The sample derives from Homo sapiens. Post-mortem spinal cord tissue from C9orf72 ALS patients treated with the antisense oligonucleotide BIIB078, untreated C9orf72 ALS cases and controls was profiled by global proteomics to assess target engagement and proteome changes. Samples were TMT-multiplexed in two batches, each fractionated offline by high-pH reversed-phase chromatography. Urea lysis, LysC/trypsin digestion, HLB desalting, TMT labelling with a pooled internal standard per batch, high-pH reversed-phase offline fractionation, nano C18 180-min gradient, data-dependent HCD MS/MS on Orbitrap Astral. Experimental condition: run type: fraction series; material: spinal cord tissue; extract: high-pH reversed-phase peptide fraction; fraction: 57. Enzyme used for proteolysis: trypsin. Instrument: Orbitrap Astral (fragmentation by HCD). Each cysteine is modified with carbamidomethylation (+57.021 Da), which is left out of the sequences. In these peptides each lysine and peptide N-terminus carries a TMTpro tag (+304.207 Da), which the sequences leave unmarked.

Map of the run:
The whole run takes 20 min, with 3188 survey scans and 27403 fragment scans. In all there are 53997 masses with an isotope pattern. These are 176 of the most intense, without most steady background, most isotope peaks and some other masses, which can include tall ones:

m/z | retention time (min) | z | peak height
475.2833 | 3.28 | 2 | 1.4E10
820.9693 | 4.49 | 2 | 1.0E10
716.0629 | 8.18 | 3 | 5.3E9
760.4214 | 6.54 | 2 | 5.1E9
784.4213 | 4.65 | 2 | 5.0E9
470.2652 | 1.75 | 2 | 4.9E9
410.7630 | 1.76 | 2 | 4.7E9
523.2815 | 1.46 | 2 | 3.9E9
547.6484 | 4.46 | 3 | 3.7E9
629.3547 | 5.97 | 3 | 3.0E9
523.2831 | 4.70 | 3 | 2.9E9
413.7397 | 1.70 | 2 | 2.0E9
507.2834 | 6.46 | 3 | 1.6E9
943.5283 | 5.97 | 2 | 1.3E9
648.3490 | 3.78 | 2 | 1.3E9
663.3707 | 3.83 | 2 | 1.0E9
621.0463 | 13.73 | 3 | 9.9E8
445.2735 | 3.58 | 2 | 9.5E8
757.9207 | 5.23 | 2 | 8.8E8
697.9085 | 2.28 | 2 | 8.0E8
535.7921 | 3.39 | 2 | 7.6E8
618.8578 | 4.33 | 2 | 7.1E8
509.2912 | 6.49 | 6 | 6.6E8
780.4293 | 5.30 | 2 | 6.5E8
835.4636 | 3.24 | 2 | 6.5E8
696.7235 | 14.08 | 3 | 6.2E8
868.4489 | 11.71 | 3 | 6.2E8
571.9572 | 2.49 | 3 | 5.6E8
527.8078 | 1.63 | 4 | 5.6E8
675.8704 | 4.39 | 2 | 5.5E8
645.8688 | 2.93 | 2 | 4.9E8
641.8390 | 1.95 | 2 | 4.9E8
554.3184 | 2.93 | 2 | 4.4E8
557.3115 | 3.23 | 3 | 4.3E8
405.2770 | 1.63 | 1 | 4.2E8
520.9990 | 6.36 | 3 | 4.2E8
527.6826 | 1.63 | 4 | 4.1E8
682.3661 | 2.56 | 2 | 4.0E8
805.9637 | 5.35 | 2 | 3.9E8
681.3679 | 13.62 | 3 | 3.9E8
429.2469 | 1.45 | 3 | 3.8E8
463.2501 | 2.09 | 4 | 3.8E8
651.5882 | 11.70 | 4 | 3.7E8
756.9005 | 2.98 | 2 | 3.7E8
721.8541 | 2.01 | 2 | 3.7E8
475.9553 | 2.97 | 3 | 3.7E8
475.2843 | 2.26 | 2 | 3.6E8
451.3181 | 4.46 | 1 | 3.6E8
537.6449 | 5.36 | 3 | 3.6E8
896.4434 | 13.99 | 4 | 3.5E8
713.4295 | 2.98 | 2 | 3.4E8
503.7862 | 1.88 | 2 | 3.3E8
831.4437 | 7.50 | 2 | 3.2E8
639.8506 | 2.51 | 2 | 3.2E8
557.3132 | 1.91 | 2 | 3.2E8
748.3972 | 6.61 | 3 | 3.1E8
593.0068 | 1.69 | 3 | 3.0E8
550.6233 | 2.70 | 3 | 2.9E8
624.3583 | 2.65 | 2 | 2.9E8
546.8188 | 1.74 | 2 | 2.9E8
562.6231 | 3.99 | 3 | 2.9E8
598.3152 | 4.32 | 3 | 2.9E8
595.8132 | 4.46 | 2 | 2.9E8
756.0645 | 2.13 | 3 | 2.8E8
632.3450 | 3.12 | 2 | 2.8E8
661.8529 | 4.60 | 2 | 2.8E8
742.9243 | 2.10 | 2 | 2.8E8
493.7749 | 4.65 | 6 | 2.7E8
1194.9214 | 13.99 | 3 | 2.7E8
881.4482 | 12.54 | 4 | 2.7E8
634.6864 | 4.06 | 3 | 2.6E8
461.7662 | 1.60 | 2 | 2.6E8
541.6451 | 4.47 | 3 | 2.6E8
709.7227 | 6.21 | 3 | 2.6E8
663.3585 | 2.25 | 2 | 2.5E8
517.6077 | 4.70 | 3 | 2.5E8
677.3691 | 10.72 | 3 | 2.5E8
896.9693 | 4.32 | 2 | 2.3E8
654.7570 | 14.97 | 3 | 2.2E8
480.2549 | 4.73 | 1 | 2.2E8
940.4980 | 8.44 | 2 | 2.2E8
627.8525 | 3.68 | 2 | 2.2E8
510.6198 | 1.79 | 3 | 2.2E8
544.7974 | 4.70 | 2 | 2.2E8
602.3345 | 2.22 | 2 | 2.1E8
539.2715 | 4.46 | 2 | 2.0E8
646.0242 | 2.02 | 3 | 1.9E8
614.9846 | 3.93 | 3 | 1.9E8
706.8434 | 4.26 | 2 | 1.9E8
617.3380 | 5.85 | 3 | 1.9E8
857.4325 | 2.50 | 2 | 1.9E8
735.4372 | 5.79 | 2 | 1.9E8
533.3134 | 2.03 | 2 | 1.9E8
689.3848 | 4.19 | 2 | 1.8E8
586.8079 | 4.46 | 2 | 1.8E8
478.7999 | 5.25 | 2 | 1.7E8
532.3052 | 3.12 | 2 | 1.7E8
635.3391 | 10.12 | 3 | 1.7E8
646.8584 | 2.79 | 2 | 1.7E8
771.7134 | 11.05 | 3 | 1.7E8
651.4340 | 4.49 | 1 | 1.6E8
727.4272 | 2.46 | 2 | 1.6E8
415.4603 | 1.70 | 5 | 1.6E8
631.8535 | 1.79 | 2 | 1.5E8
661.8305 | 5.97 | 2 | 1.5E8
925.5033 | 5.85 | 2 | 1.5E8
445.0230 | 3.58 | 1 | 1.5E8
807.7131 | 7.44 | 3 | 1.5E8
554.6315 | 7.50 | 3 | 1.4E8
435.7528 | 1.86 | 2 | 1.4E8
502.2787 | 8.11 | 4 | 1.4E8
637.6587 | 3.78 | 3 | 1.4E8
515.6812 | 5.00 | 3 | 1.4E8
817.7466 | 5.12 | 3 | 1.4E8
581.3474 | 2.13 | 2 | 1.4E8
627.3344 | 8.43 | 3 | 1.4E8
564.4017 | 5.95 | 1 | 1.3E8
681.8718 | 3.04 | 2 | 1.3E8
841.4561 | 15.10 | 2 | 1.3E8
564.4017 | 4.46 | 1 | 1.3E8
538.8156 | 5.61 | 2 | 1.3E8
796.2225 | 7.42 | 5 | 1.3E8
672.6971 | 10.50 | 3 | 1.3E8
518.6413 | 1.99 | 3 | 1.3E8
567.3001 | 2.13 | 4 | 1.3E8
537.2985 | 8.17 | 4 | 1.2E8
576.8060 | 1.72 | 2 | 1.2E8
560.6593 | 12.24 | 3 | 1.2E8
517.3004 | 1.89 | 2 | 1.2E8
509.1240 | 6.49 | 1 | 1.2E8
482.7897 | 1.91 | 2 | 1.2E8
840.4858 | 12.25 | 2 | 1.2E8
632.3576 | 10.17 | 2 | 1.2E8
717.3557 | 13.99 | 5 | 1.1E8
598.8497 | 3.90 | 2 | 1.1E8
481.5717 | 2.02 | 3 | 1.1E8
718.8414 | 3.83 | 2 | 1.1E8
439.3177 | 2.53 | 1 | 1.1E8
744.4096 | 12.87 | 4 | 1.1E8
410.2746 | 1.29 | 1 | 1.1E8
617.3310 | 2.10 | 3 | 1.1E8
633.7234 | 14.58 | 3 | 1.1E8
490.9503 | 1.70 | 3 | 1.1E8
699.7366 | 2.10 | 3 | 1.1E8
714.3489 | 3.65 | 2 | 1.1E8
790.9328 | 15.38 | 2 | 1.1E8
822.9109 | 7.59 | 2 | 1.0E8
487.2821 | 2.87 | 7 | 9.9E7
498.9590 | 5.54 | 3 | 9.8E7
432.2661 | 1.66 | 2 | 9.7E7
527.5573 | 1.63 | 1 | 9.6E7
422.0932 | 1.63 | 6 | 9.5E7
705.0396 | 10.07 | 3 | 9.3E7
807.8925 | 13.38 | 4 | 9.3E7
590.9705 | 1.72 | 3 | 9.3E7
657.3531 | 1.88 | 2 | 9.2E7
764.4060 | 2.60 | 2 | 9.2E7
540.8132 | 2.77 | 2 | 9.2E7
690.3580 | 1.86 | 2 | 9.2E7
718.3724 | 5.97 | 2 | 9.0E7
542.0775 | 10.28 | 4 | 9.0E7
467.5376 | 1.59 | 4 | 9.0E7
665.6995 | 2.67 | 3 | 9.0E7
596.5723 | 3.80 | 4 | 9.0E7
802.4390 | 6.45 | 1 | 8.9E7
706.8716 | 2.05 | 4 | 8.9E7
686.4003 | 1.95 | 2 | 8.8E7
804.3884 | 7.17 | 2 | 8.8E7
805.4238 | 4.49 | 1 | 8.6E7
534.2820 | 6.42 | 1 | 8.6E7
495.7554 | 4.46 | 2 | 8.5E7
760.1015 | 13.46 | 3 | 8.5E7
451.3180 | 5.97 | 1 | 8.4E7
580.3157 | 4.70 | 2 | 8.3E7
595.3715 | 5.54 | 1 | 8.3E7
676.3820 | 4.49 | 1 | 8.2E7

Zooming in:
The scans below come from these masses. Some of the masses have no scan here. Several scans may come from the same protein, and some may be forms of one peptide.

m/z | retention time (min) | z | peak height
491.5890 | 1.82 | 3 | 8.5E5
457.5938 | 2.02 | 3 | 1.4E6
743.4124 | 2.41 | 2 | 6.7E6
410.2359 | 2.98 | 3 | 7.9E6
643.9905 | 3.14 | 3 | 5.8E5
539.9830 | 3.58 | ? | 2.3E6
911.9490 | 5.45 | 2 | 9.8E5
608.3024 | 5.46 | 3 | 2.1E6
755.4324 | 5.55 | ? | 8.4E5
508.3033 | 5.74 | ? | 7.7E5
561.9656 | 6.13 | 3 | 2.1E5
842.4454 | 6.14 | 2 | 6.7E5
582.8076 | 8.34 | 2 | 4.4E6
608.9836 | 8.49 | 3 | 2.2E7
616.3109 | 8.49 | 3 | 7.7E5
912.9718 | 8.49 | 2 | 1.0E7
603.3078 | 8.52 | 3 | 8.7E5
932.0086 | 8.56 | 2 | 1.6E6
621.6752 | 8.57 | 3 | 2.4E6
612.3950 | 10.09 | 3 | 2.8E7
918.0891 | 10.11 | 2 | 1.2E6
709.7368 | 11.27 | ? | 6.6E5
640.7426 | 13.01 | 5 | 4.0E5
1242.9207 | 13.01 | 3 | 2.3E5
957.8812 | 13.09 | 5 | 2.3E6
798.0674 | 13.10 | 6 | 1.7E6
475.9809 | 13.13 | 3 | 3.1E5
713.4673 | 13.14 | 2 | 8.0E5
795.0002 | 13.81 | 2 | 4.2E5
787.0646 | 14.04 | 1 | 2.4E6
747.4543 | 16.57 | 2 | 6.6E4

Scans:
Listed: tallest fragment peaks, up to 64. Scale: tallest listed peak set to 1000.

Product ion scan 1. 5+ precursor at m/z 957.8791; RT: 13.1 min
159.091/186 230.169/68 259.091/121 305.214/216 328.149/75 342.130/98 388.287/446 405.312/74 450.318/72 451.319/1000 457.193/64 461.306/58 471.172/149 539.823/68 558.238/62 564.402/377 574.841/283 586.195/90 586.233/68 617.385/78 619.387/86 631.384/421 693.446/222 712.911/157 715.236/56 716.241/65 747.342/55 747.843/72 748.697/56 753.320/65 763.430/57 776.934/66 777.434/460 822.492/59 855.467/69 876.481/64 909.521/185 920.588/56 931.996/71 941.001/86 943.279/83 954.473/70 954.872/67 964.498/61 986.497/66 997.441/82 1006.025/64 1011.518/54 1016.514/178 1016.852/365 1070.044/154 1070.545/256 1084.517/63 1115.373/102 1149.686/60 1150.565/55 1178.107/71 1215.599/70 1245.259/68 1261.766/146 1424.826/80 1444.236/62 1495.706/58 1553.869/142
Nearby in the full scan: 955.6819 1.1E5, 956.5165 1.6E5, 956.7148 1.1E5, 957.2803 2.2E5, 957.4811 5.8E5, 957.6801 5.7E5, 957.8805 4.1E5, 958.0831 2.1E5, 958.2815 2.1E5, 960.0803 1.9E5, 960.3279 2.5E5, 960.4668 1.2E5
Proposed peptides:
- RFEIINAIYEPTEEECEWKPDEEDEISEELK at M+3 (90%)
From: Nucleosome assembly protein 1-like 1 (NAP1L1, P55209)
Marked peaks:
- immonium W, 159.091
- int EE, 259.091
- intact tag, 305.214
- int EPT, 328.149
- int PDE, 342.130
- y1+, 451.319
- int EPTE, 457.193
- int PDEE, 471.172
- y2+, 564.402
- b7++, 574.841
- int PDEED, 586.195
- int PTEEE, 586.233
- int WK, 619.387
- b8++, 631.384
- y3+, 693.446
- b9++, 712.911
- int PDEEDE, 715.236
- int PDEEDE 13C, 716.241
- b10++, 777.434
- y4+, 822.492
- b12++, 876.481
- y5+, 909.521
- b13-H2O++, 931.996
- b13++, 941.001
- b15++, 1070.044
- b15++ 13C, 1070.545
- y14++, 1178.107
- b8+, 1261.766
- b9+, 1424.826
- b10+, 1553.869

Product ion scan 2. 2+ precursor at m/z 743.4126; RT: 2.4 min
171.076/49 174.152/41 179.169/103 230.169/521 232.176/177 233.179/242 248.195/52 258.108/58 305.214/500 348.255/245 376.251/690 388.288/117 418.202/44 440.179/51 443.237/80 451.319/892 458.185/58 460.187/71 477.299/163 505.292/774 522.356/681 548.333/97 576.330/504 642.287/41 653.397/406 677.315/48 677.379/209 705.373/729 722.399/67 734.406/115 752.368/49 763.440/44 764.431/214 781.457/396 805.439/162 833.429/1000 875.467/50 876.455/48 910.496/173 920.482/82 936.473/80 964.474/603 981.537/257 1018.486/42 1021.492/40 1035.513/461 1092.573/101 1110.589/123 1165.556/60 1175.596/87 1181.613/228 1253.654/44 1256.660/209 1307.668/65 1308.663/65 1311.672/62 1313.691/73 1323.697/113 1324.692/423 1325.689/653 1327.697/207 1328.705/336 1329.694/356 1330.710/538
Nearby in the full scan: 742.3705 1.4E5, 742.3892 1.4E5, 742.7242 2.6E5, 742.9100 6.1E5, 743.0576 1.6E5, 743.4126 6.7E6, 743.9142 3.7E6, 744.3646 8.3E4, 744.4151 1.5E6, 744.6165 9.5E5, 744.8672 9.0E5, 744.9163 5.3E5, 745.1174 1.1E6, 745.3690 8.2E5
Proposed peptides:
- AEAEQMAK (99%)
From: Flotillin-1 (FLOT1, O75955)
Marked peaks:
- int EQ, 258.108
- intact tag, 305.214
- a1+, 348.255
- b1+, 376.251
- y1+, 451.319
- int EAEQ, 458.185
- int AEQM, 460.187
- a2+, 477.299
- b2+, 505.292
- y2+, 522.356
- a3+, 548.333
- b3+, 576.330
- y3+, 653.397
- a4+, 677.379
- b4+, 705.373
- p-H2O++, 734.406
- y4-H2O+, 763.440
- y4-NH3+, 764.431
- y4+, 781.457
- a5+, 805.439
- b5+, 833.429
- y5+, 910.496
- a6+, 936.473
- b6+, 964.474
- y6+, 981.537
- b7-NH3+, 1018.486
- b7+, 1035.513
- y7-H2O+, 1092.573
- y7+, 1110.589

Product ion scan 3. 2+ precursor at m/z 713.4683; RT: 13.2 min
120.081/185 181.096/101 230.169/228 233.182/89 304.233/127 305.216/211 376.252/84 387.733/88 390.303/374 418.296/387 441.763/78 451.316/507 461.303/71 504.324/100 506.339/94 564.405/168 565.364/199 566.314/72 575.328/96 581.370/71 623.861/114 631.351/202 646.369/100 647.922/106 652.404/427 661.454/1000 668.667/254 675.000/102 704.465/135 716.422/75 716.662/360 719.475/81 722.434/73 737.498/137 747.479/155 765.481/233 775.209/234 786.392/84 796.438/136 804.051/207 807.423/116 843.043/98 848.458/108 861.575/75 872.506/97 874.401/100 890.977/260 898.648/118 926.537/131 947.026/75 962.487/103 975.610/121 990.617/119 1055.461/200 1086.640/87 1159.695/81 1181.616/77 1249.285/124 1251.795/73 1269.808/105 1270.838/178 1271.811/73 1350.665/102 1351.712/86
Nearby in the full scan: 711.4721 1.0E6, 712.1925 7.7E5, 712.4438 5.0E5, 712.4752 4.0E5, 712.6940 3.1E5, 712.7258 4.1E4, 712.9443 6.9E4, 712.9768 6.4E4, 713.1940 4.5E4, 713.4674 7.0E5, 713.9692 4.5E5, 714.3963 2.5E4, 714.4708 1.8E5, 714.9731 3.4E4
Proposed peptides:
- LFSLPIK (98%)
From: Small ribosomal subunit protein uS5 (RPS2, P15880)
Marked peaks:
- immonium F, 120.081
- intact tag, 305.216
- a1+, 390.303
- b1+, 418.296
- y1+, 451.316
- y2+, 564.405
- b2+, 565.364
- b3+, 652.404
- y3+, 661.454
- p-H2O++, 704.465
- b4-H2O+, 747.479
- b4+, 765.481
- y5+, 861.575
- b6+, 975.610
- y6-H2O+, 990.617

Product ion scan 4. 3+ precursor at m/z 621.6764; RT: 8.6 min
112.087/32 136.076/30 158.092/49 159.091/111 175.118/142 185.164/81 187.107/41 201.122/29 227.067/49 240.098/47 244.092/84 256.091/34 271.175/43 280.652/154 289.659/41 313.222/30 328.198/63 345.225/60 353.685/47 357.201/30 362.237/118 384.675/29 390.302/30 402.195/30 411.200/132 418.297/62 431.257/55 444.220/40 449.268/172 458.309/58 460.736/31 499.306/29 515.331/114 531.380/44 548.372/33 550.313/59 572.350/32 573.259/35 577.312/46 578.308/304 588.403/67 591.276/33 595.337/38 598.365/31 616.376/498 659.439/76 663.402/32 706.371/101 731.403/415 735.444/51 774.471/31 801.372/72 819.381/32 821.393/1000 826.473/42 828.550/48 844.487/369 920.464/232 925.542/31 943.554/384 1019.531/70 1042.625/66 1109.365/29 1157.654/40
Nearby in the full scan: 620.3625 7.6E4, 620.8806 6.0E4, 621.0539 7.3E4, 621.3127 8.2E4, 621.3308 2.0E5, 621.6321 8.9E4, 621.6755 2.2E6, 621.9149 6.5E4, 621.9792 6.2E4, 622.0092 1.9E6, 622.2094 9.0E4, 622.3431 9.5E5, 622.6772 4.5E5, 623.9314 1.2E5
Proposed peptides:
- GSEQDVVIDTGLGLR (99%)
From: Acyl-coenzyme A thioesterase MBLAC2 (MBLAC2, Q68D91)
Marked peaks:
- immonium R-NH3, 112.087
- y1-NH3+, 158.092
- y1+, 175.118
- int QD, 244.092
- y2-NH3+, 271.175
- y3-NH3+, 328.198
- y3+, 345.225
- y7-H2O++, 357.201
- b1+, 362.237
- b2-H2O+, 431.257
- b2+, 449.268
- y4+, 458.309
- y5+, 515.331
- a3+, 550.313
- b3+, 578.308
- y6-H2O+, 598.365
- y6+, 616.376
- b4+, 706.371
- y7+, 731.403
- b5+, 821.393
- y8-H2O+, 826.473
- y8+, 844.487
- b6+, 920.464
- y9-H2O+, 925.542
- y9+, 943.554
- b7+, 1019.531
- y10+, 1042.625
- y11+, 1157.654

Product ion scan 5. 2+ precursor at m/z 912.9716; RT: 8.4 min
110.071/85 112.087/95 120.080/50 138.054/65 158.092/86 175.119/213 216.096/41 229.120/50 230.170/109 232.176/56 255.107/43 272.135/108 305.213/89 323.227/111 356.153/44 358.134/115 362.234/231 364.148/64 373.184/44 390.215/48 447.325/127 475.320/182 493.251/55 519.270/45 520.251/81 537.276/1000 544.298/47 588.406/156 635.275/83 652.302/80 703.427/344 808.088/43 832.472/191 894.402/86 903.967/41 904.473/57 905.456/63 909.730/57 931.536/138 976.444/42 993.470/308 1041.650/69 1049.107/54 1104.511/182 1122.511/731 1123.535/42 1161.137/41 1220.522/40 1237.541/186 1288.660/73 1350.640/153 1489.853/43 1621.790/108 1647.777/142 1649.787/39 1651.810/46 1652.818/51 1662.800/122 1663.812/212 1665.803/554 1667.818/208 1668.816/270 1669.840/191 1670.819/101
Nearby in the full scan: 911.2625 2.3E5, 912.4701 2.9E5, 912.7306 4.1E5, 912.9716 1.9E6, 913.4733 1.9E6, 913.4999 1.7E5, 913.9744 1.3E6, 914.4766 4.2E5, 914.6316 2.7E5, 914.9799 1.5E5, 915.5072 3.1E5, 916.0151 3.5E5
Proposed peptides:
- GLIDEVNQDFTNR (99%)
From: Fibrinogen alpha chain (FGA, P02671)
Marked peaks:
- immonium R-NH3, 112.087
- immonium F, 120.080
- y1-NH3+, 158.092
- y1+, 175.119
- int TN, 216.096
- y2-NH3+, 272.135
- intact tag, 305.213
- int NQD, 358.134
- b1+, 362.234
- int DFT, 364.148
- y3-NH3+, 373.184
- a2+, 447.325
- b2+, 475.320
- y4-H2O+, 519.270
- y4-NH3+, 520.251
- y4+, 537.276
- b3+, 588.406
- y5-NH3+, 635.275
- y5+, 652.302
- b4+, 703.427
- b5+, 832.472
- y7+, 894.402
- p-H2O++, 903.967
- p-H2O++ 13C, 904.473
- b6+, 931.536
- y8-NH3+, 976.444
- y8+, 993.470
- y9-H2O+, 1104.511
- y9+, 1122.511
- y10-NH3+, 1220.522
- y10+, 1237.541
- b9+, 1288.660
- y11+, 1350.640

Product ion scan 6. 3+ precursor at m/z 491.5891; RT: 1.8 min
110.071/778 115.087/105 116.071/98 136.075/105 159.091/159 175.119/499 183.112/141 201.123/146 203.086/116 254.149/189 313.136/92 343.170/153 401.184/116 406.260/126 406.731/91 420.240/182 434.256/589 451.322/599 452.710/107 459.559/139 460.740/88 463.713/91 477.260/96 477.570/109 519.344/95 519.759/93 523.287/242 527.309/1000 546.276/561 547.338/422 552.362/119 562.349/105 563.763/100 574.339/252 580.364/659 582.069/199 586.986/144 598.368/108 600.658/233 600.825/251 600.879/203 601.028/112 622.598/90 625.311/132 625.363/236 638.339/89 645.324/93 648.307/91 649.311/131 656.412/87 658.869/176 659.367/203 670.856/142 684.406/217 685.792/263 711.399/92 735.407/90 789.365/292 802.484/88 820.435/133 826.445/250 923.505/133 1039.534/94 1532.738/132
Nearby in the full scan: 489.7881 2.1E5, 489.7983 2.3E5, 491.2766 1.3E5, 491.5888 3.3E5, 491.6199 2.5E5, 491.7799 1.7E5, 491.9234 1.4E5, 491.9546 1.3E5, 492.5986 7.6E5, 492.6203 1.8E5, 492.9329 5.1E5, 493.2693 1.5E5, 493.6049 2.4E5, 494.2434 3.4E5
Proposed peptides:
- EIHQDWANR (99%)
From: Protein BRICK1 (BRK1, Q8WUW1)
Marked peaks:
- immonium H, 110.071
- immonium W, 159.091
- y1+, 175.119
- y3-NH3+, 343.170
- a1+, 406.260
- b4++, 406.731
- b1+, 434.256
- y7++, 463.713
- a2+, 519.344
- y4+, 546.276
- b2+, 547.338
- a3+, 656.412
- b3+, 684.406
- y6+, 789.365

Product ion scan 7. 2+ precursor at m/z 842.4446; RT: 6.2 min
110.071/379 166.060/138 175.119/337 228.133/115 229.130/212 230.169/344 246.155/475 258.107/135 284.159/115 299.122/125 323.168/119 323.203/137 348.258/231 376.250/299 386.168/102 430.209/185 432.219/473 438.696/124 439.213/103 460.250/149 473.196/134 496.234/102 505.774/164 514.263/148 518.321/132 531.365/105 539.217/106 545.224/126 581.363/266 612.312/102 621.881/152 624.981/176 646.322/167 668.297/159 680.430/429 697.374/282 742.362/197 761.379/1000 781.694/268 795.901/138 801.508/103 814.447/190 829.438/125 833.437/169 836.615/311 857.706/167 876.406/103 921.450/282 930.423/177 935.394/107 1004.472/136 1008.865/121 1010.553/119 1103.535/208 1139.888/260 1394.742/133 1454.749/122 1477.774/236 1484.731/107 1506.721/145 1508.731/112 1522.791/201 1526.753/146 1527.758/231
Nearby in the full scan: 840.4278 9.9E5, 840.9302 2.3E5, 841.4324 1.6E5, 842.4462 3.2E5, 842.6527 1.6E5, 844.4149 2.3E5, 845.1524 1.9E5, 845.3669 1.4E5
Proposed peptides:
- LYVQDSLEGEAR (99%)
From: Prolyl endopeptidase (PREP, P48147)
Marked peaks:
- y1+, 175.119
- y2-NH3+, 229.130
- y2+, 246.155
- int GEA, 258.107
- y4+, 432.219
- b2+, 581.363
- b3+, 680.430
- y7+, 761.379
- p-H2O++, 833.437
- y8+, 876.406
- y9+, 1004.472
- b6+, 1010.553
- y10+, 1103.535

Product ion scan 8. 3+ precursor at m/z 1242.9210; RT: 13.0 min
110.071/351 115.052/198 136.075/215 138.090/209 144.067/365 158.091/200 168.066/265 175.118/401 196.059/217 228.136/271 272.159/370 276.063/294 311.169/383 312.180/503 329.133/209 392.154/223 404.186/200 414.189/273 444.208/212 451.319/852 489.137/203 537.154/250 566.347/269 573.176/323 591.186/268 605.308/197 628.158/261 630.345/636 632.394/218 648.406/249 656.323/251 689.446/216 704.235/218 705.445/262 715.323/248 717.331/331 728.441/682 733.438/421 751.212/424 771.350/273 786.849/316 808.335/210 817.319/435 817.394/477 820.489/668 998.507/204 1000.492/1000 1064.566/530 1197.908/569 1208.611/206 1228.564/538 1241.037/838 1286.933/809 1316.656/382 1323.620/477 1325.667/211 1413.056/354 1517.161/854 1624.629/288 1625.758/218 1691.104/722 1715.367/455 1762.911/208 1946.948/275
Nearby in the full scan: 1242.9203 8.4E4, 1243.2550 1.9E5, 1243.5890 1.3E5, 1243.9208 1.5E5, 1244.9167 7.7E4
Proposed peptides:
- EVVTSEDGSDCPEAMDLGTLSGIGTLDGFR[+0.9840]HR (20%)
- EVVTSEDGSDCPEAMDLGTLSGIGTLDGFRHR at M+1 (5%)
- something unlisted (75%)
A deamidated peptide is hard to tell from a heavier isotope of the unmodified one.
From: Fibrinogen alpha chain (FGA, P02671), if the peptide is right
Marked peaks for the leading candidate:
- immonium H, 110.071
- y1-NH3+, 158.091
- y1+, 175.118
- int LGT, 272.159
- y2+, 312.180
- b3+, 632.394
- y5-NH3+, 656.323
- a4+, 705.445
- b4+, 733.438
- y6-NH3+, 771.350
- b5+, 820.489
- y19-H2O++, 1000.492
- b9+, 1208.611
- y12+, 1316.656
- b10+, 1323.620
- y18+, 1946.948

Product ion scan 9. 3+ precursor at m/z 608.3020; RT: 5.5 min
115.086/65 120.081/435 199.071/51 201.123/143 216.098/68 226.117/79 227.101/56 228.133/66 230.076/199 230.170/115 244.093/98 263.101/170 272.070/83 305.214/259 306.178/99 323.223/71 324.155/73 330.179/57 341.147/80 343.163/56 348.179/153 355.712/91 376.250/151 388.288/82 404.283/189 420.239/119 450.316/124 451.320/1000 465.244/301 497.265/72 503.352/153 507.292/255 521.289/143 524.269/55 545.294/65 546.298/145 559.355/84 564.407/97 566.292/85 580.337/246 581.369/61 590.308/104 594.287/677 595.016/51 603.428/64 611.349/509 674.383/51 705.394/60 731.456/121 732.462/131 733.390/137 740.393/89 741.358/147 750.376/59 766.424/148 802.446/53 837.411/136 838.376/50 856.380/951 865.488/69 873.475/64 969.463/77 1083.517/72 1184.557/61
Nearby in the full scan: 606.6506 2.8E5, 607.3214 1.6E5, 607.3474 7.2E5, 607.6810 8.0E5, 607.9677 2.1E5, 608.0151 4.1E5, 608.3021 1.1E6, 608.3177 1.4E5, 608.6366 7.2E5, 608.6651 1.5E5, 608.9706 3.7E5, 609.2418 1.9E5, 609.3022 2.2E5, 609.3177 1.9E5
Proposed peptides:
- CEFDINECK (99%)
From: Vitamin K-dependent protein S (PROS1, P07225)
Marked peaks:
- immonium F, 120.081
- int NE-CO, 216.098
- int IN, 228.133
- int NE, 244.093
- int FD, 263.101
- intact tag, 305.214
- y2++, 306.178
- int DIN, 343.163
- y1+, 451.320
- b1+, 465.244
- a2+, 566.292
- b2+, 594.287
- y2+, 611.349
- y3+, 740.393
- b3+, 741.358
- y4-NH3+, 837.411
- b4-H2O+, 838.376
- b4+, 856.380
- b5+, 969.463
- b6+, 1083.517

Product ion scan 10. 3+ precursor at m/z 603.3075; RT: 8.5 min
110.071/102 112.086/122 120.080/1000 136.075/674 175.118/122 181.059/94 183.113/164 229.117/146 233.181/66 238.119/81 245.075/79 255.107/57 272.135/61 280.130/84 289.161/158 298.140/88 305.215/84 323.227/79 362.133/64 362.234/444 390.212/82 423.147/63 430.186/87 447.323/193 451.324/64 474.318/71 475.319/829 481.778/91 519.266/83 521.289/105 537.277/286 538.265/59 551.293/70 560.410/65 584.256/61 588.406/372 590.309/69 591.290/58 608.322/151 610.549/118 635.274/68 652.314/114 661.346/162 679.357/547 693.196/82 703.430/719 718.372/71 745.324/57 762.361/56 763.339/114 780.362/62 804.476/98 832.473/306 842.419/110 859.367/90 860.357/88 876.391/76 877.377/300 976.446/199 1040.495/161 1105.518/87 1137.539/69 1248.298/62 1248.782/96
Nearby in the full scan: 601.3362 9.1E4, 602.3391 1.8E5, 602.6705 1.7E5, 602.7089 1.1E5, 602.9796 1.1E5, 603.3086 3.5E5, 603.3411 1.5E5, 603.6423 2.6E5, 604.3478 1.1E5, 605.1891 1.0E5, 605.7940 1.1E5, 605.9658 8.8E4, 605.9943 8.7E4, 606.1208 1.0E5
Compared with scan 5, the neutral mass is about 17.03 Da lighter. Recurring here: that scan's b1+, b2+, b3+, b4+, b5+, y1+ and y4+. Moved by the same mass: that scan's y7+ to 877.377, y8+ to 976.446.
Proposed peptides:
- GLIDEVN[-17.0265]QDFTNR (65%)
- GLIDEVNQ[-17.0265]DFTNR (5%)
- something unlisted (30%)
Too few site-determining ions to place the modification firmly.
From: Fibrinogen alpha chain (FGA, P02671), if the peptide is right
Marked peaks for the leading candidate:
- immonium R-NH3, 112.086
- immonium F, 120.080
- y1+, 175.118
- int ID, 229.117
- int DE, 245.075
- y2-NH3+, 272.135
- y2+, 289.161
- intact tag, 305.215
- b1+, 362.234
- y3+, 390.212
- y7-H2O++, 430.186
- a2+, 447.323
- b2+, 475.319
- y4-H2O+, 519.266
- y4+, 537.277
- a3+, 560.410
- b3+, 588.406
- y5-NH3+, 635.274
- b4+, 703.430
- y6-NH3+, 763.339
- y6+, 780.362
- a5+, 804.476
- b5+, 832.473
- y7-H2O+, 859.367
- y7-NH3+, 860.357
- y7+, 877.377
- y8+, 976.446

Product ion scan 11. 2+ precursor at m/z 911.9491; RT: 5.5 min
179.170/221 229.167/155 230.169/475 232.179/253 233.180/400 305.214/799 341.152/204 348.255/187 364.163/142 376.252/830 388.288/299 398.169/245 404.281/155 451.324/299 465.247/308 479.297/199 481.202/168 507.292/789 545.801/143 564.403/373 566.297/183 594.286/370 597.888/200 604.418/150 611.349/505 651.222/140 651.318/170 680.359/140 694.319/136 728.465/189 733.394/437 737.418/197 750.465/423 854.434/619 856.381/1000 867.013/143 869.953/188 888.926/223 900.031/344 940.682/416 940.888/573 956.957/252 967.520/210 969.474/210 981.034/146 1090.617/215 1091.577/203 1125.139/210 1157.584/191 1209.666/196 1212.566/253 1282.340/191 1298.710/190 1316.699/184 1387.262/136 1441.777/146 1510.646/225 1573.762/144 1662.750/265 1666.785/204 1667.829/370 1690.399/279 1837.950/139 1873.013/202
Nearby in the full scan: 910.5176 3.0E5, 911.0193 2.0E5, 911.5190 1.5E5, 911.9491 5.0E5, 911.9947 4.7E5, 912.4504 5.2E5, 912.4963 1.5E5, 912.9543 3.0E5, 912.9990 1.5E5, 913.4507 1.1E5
Same neutral mass as scan 9, in a different charge state and at about the same time. The peaks in common include that scan's b1+, b2+, b4+, b5+, y1+ and y2+.
Proposed peptides:
- CEFDINECK (99%)
From: Vitamin K-dependent protein S (PROS1, P07225)
Marked peaks:
- intact tag, 305.214
- y1+, 451.324
- b1+, 465.247
- a2+, 566.297
- b2+, 594.286
- y2+, 611.349
- y4+, 854.434
- b4+, 856.381
- y5+, 967.520
- b5+, 969.474
- b7+, 1212.566

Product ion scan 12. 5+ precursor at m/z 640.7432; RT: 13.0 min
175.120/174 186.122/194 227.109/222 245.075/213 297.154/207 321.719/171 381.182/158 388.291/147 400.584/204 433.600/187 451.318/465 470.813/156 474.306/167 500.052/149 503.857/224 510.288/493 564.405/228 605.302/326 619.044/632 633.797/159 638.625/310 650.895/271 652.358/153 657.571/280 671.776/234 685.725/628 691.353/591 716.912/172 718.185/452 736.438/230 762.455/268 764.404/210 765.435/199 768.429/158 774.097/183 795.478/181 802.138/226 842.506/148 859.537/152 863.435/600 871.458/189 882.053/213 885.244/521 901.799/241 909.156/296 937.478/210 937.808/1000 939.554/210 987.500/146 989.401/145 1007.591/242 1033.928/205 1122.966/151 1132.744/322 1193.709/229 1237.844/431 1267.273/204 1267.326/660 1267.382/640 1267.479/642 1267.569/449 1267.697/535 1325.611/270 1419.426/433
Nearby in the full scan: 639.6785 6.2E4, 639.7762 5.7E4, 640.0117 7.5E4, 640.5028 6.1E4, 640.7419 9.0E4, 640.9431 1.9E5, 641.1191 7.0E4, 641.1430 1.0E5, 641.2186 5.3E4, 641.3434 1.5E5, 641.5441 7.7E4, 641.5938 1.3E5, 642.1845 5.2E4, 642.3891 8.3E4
Proposed peptides:
- EQEPAQLN[+0.9840]GAAEPGAGPPQLPEALLLQR (50%)
- EQEPAQLNGAAEPGAGPPQ[+0.9840]LPEALLLQR (5%)
- something unlisted (45%)
From: Alpha-1-syntrophin (SNTA1, Q13424), if the peptide is right
Marked peaks for the leading candidate:
- y1+, 175.120
- y5++, 321.719
- b3+, 691.353
- y7+, 842.506
- y8+, 939.554
- b6+, 987.500

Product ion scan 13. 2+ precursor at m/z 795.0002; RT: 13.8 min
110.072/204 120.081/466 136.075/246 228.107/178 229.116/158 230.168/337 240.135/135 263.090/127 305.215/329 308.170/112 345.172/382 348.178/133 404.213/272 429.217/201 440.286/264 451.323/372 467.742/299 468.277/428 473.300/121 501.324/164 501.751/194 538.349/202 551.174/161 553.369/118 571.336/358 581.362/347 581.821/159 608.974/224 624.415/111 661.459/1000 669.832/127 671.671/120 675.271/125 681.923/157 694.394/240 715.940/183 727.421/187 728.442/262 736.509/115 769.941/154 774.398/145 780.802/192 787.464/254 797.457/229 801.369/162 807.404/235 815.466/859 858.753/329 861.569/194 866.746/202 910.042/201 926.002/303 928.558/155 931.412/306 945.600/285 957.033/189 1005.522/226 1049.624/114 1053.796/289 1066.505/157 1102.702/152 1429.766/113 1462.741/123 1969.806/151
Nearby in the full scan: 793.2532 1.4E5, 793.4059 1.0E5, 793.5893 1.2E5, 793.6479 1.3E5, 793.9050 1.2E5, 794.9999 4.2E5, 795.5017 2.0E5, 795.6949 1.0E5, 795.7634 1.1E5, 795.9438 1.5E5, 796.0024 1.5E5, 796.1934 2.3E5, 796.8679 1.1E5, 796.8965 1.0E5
Compared with scan 3, this peptide measures about 163.06 Da heavier. The peaks in common include scan 3's y1+, y3+ and y5+. Moved by the same mass: scan 3's b1+ to 581.362 (b2+ here), b2+ to 728.442 (b3+ here), b3+ to 815.466 (b4+ here), b4+ to 928.558 (b5+ here).
Proposed peptides:
- YLFSLPIK (98%)
From: Small ribosomal subunit protein uS5 (RPS2, P15880)
Marked peaks:
- immonium F, 120.081
- immonium Y, 136.075
- intact tag, 305.215
- a1+, 440.286
- y1+, 451.323
- b1+, 468.277
- a2+, 553.369
- b2+, 581.362
- y3+, 661.459
- b3+, 728.442
- b4-H2O+, 797.457
- b4+, 815.466
- y5+, 861.569
- b5+, 928.558

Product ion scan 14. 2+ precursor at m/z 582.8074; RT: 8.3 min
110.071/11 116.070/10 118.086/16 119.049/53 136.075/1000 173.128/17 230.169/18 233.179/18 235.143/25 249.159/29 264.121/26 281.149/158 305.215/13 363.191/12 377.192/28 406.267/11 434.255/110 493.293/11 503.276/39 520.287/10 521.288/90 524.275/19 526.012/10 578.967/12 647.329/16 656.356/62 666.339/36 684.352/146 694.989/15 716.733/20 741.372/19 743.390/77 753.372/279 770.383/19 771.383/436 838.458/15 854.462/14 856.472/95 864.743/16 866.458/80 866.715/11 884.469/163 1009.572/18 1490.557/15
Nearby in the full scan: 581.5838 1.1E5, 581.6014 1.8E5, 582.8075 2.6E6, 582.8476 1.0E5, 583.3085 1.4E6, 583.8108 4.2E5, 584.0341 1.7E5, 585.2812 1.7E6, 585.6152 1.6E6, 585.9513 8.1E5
Proposed peptides:
- ESYSIYV (99%)
From: Histone H2B type 1-J (H2BC11, P06899) (or a close relative)
Marked peaks:
- y1+, 118.086
- immonium Y, 136.075
- y2+, 281.149
- intact tag, 305.215
- b1+, 434.255
- a2+, 493.293
- b2-H2O+, 503.276
- b2+, 521.288
- a3+, 656.356
- b3-H2O+, 666.339
- b3+, 684.352
- a4+, 743.390
- b4-H2O+, 753.372
- b4+, 771.383
- a5+, 856.472
- b5-H2O+, 866.458
- b5+, 884.469

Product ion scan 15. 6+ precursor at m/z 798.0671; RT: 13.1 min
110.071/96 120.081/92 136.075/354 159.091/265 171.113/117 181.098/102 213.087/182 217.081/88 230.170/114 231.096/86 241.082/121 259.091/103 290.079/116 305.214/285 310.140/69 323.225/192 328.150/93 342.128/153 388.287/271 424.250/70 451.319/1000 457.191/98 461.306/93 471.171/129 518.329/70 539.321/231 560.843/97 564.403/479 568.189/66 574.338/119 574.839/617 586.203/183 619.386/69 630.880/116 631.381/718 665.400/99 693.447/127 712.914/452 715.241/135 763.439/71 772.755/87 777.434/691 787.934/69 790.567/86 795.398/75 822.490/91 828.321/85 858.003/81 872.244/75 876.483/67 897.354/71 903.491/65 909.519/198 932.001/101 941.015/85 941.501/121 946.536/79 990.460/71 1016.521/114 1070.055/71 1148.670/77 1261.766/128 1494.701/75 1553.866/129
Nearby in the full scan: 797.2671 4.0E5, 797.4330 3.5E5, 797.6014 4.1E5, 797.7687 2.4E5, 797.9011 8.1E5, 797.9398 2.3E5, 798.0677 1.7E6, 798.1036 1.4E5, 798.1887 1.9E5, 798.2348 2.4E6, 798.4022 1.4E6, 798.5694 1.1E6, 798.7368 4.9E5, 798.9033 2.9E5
Proposed peptides:
- RFEIINAIYEPTEEECEWKPDEEDEISEELK at M+1 (90%)
From: Nucleosome assembly protein 1-like 1 (NAP1L1, P55209)
Marked peaks:
- immonium F, 120.081
- immonium Y, 136.075
- immonium W, 159.091
- int PD, 213.087
- int SE, 217.081
- int TE, 231.096
- int EE-H2O, 241.082
- int EE, 259.091
- int EC, 290.079
- intact tag, 305.214
- int EPT-H2O, 310.140
- int EPT, 328.150
- int PDE, 342.128
- y1+, 451.319
- int EPTE, 457.191
- int PDEE, 471.171
- b6++, 539.321
- y2+, 564.403
- b7++, 574.839
- int WK, 619.386
- b8++, 631.381
- y3+, 693.447
- b9++, 712.914
- int PDEEDE, 715.241
- b10++, 777.434
- y4+, 822.490
- b12++, 876.483
- y5+, 909.519
- b13-H2O++, 932.001
- b13++, 941.015
- b15++, 1070.055
- b7+, 1148.670
- b8+, 1261.766
- b10+, 1553.866

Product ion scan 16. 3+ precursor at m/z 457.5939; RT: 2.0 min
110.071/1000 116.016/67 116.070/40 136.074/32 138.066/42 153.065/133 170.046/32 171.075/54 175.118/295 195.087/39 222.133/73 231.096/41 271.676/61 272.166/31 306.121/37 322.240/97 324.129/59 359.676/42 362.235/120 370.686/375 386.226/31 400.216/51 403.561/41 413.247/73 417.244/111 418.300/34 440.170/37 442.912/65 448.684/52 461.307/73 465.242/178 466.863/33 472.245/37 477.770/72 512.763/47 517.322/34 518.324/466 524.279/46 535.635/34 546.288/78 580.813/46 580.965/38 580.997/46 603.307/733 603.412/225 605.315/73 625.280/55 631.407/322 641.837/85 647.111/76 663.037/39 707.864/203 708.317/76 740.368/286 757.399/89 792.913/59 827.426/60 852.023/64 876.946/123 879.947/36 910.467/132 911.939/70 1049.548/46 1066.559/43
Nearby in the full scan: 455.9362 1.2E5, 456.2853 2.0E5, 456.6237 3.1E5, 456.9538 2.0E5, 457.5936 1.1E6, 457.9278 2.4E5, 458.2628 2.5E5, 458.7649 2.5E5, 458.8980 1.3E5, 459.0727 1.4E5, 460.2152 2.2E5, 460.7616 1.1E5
Proposed peptides:
- GVGLHGELER (99%)
From: Ufm1-specific protease 1 (UFSP1, Q6NVU6)
Marked peaks:
- immonium H, 110.071
- y1+, 175.118
- int HG, 195.087
- int HGE-H2O, 306.121
- int HGE, 324.129
- b1+, 362.235
- y6++, 370.686
- y3-NH3+, 400.216
- b6++, 413.247
- y3+, 417.244
- b2+, 461.307
- b7++, 477.770
- b3+, 518.324
- y4+, 546.288
- y5+, 603.307
- a4+, 603.412
- b4+, 631.407
- y6+, 740.368
- y8+, 910.467

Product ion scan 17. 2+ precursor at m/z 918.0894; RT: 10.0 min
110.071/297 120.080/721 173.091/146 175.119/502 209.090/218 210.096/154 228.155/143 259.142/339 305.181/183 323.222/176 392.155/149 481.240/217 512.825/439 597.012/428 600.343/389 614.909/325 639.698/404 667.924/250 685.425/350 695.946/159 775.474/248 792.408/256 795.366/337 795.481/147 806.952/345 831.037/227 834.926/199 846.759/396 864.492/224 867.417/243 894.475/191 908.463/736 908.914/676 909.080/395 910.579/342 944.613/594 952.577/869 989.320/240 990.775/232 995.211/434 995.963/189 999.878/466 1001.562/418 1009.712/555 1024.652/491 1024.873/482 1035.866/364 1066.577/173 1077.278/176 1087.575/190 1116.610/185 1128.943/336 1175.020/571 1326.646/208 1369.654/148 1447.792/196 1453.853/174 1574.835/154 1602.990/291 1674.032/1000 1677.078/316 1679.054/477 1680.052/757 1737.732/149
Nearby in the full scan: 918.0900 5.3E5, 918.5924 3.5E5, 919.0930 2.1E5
Proposed peptides:
- TWKPTLVILR (60%)
- something unlisted (40%)
From: Actin-related protein 2/3 complex subunit 1B (ARPC1B, O15143), if the peptide is right
Marked peaks:
- y1+, 175.119
- b9++, 831.037
- p-H2O++, 909.080
- b3+, 1024.652

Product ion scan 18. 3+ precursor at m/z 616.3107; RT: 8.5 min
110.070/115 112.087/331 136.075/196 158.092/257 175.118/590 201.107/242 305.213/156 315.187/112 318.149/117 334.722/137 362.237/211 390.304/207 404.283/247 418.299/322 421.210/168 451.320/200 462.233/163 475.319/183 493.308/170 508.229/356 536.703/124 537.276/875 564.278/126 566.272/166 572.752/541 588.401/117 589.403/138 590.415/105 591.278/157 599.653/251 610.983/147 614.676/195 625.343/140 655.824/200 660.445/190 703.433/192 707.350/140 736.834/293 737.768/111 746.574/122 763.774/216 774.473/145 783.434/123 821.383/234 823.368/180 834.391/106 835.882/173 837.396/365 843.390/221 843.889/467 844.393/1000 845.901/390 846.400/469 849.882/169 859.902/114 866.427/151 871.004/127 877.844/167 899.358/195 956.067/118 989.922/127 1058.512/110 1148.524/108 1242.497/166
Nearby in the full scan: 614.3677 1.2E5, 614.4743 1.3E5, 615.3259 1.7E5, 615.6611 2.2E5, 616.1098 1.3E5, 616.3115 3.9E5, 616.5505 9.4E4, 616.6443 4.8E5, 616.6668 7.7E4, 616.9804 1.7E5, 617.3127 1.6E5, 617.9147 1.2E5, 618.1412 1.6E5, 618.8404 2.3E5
Against scan 5, the neutral mass is about 21.98 Da heavier. The peaks in common include scan 5's b1+, b2+, b3+, b4+, y1+ and y4+.
Proposed peptides:
- GLIDEVNQDFTNR and a sodium ion in place of a proton (+21.982 Da), position not fixed by the fragments (90%)
From: Fibrinogen alpha chain (FGA, P02671)
Marked peaks:
- immonium R-NH3, 112.087
- y1-NH3+, 158.092
- y1+, 175.118
- intact tag, 305.213
- b1+, 362.237
- b2+, 475.319
- y8++, 508.229
- y4+, 537.276
- y9++, 572.752
- b3+, 588.401
- b4+, 703.433
- y7-NH3+, 899.358
- y10-NH3+, 1242.497

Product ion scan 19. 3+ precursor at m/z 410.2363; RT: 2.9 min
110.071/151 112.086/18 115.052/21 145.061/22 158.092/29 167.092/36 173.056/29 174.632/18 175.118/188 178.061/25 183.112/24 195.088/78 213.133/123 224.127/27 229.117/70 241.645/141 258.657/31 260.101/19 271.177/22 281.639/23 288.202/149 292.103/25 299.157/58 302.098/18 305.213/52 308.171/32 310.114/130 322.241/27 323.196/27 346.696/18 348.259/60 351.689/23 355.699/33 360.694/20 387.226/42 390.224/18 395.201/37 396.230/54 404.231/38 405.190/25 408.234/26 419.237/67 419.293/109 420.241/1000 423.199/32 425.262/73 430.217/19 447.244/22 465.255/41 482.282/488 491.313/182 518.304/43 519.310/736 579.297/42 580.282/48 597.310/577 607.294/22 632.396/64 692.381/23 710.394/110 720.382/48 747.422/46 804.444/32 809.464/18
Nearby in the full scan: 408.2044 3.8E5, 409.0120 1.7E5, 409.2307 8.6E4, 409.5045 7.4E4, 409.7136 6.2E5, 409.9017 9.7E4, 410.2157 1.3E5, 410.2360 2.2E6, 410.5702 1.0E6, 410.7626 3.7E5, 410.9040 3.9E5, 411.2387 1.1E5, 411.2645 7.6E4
Proposed peptides:
- DVLDGHLR (99%)
From: Desmoplakin (DSP, P15924)
Marked peaks:
- immonium H, 110.071
- immonium R-NH3, 112.086
- int DG-CO, 145.061
- y1-NH3+, 158.092
- int GH-CO, 167.092
- int DG, 173.056
- y1+, 175.118
- int GH, 195.088
- y3++, 213.133
- int LD, 229.117
- y4++, 241.645
- y2-NH3+, 271.177
- y2+, 288.202
- y5++, 299.157
- intact tag, 305.213
- int GHL, 308.171
- int DGH, 310.114
- y6-H2O++, 346.696
- y6++, 355.699
- y7-H2O++, 396.230
- p-H2O+++, 404.231
- y3-NH3+, 408.234
- b1+, 420.241
- int LDGH, 423.199
- y3+, 425.262
- y4-NH3+, 465.255
- y4+, 482.282
- a2+, 491.313
- b2+, 519.310
- y5-H2O+, 579.297
- y5-NH3+, 580.282
- y5+, 597.310
- b3+, 632.396
- y6-H2O+, 692.381
- y6+, 710.394
- b4+, 747.422
- b5+, 804.444
- y7+, 809.464

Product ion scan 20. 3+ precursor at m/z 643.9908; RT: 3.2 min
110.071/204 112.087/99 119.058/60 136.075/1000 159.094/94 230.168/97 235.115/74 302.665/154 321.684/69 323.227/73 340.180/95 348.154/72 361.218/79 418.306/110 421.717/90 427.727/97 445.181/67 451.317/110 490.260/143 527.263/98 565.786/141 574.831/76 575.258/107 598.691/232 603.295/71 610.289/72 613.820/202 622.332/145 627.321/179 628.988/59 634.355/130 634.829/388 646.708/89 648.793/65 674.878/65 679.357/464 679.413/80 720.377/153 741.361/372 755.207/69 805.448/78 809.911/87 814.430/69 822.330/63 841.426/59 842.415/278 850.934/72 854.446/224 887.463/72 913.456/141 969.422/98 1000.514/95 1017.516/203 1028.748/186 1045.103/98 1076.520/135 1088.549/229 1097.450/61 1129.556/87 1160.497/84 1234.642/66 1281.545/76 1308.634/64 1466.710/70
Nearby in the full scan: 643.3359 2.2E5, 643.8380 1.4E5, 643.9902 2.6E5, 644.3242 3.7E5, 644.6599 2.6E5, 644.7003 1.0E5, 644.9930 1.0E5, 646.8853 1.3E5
Proposed peptides:
- DTTGYAYLNHEVSR (99%)
From: Unconventional myosin-Ia (MYO1A, Q9UBC5)
Marked peaks:
- immonium H, 110.071
- immonium R-NH3, 112.087
- immonium Y, 136.075
- y3+, 361.218
- y7++, 427.727
- y4+, 490.260
- y5-NH3+, 610.289
- b3+, 622.332
- y5+, 627.321
- b4+, 679.357
- y6+, 741.361
- a5+, 814.430
- b5+, 842.415
- y7+, 854.446
- b6+, 913.456
- y8+, 1017.516
- b7+, 1076.520
- y9+, 1088.549
- y11+, 1308.634

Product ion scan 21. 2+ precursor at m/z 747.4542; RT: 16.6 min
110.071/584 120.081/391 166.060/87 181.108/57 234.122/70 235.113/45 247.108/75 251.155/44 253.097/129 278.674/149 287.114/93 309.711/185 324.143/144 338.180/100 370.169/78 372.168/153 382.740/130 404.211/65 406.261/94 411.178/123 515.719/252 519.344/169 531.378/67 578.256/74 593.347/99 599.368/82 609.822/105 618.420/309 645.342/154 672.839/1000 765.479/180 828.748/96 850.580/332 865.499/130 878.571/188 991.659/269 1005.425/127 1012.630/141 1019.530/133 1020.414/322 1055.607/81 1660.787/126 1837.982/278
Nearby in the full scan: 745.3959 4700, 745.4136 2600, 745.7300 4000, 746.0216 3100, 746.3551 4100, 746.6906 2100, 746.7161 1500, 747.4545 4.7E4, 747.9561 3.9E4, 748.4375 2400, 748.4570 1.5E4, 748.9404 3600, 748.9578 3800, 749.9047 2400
Proposed peptides:
- TIVFIIHSFL (98%)
From: Alpha-1-syntrophin (SNTA1, Q13424)
Marked peaks:
- immonium H, 110.071
- immonium F, 120.081
- int IHS, 338.180
- int HSF, 372.168
- b1+, 406.261
- b2+, 519.344
- b8-H2O++, 599.368
- b3+, 618.420
- b4+, 765.479
- b5+, 878.571
- b6+, 991.659

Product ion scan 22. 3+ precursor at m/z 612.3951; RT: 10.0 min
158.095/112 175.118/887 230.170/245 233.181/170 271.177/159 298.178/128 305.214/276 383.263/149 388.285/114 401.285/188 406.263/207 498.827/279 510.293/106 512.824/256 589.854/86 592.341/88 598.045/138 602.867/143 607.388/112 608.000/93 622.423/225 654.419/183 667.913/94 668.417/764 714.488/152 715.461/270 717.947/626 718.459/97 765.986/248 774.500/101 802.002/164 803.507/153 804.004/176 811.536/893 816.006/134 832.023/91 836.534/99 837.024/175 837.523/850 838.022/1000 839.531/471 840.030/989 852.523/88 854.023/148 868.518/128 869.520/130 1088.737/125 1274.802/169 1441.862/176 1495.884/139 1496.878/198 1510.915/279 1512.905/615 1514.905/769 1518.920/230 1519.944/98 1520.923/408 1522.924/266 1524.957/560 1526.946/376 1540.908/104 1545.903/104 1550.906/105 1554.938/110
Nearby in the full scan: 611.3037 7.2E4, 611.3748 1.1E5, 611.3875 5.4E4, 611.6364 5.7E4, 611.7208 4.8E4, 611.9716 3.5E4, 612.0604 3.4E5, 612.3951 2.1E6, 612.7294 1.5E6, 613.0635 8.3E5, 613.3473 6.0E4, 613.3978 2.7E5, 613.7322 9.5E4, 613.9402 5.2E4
Proposed peptides:
- TWKPTLVILR (99%)
From: Actin-related protein 2/3 complex subunit 1B (ARPC1B, O15143)
Marked peaks:
- y1-NH3+, 158.095
- y1+, 175.118
- y2-NH3+, 271.177
- intact tag, 305.214
- y3+, 401.285
- b1+, 406.263
- b3++, 512.824
- b2+, 592.341
- b5-H2O++, 602.867
- y8++, 622.423
- b6++, 668.417
- y6+, 714.488
- y9++, 715.461
- b7++, 717.947
- b8-NH3++, 765.986
- b8++, 774.500
- y7+, 811.536

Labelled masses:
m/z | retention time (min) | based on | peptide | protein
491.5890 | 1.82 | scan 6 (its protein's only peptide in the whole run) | EIHQDWANR | BRK1 (rests on one peptide)
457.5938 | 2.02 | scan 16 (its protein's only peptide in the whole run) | GVGLHGELER | UFSP1 (rests on one peptide)
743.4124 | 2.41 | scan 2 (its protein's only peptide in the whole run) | AEAEQMAK | FLOT1 (rests on one peptide)
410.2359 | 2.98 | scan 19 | DVLDGHLR | DSP
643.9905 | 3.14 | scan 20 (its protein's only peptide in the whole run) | DTTGYAYLNHEVSR | MYO1A (rests on one peptide)
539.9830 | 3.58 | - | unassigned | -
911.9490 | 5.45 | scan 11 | CEFDINECK | PROS1
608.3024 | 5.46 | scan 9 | CEFDINECK | PROS1
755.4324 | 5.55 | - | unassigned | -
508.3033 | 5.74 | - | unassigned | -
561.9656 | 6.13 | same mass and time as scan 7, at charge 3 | LYVQDSLEGEAR | PREP
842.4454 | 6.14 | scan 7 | LYVQDSLEGEAR | PREP
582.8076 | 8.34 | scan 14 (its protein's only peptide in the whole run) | ESYSIYV | H2BC11 (or a close relative) (rests on one peptide)
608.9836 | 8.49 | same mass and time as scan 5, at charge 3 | GLIDEVNQDFTNR | FGA
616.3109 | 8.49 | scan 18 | GLIDEVNQDFTNR plus a sodium ion in place of a proton (+21.982 Da), site not determined | FGA
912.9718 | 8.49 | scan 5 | GLIDEVNQDFTNR | FGA
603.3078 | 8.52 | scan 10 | GLIDEVN[-17.0265]QDFTNR (uncertain) | FGA, if the peptide is right
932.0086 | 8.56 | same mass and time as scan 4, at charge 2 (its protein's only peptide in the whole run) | GSEQDVVIDTGLGLR | MBLAC2 (rests on one peptide)
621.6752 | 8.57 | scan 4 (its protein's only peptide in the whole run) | GSEQDVVIDTGLGLR | MBLAC2 (rests on one peptide)
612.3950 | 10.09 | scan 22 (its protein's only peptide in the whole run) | TWKPTLVILR | ARPC1B (rests on one peptide)
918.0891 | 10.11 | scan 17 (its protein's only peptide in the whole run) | TWKPTLVILR (uncertain) | ARPC1B, if the peptide is right (rests on one peptide)
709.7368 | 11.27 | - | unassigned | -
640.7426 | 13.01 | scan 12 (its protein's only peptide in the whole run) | EQEPAQLN[+0.9840]GAAEPGAGPPQLPEALLLQR (uncertain) | SNTA1, if the peptide is right (rests on one peptide)
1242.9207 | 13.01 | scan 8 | EVVTSEDGSDCPEAMDLGTLSGIGTLDGFR[+0.9840]HR (only a guess) | FGA, if the peptide is right
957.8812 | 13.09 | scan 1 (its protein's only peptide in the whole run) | RFEIINAIYEPTEEECEWKPDEEDEISEELK at M+3 | NAP1L1 (rests on one peptide)
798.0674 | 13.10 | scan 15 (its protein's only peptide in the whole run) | RFEIINAIYEPTEEECEWKPDEEDEISEELK at M+1 | NAP1L1 (rests on one peptide)
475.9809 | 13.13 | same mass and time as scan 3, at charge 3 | LFSLPIK | RPS2
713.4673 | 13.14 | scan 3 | LFSLPIK | RPS2
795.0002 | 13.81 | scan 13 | YLFSLPIK | RPS2
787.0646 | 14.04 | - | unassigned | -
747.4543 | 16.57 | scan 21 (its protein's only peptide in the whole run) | TIVFIIHSFL | SNTA1 (rests on one peptide)

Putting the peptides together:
- Scans 3 and 13: 2 peptides of Small ribosomal subunit protein uS5 (RPS2, P15880). These scans cover residues 82-89 of its 293 residues.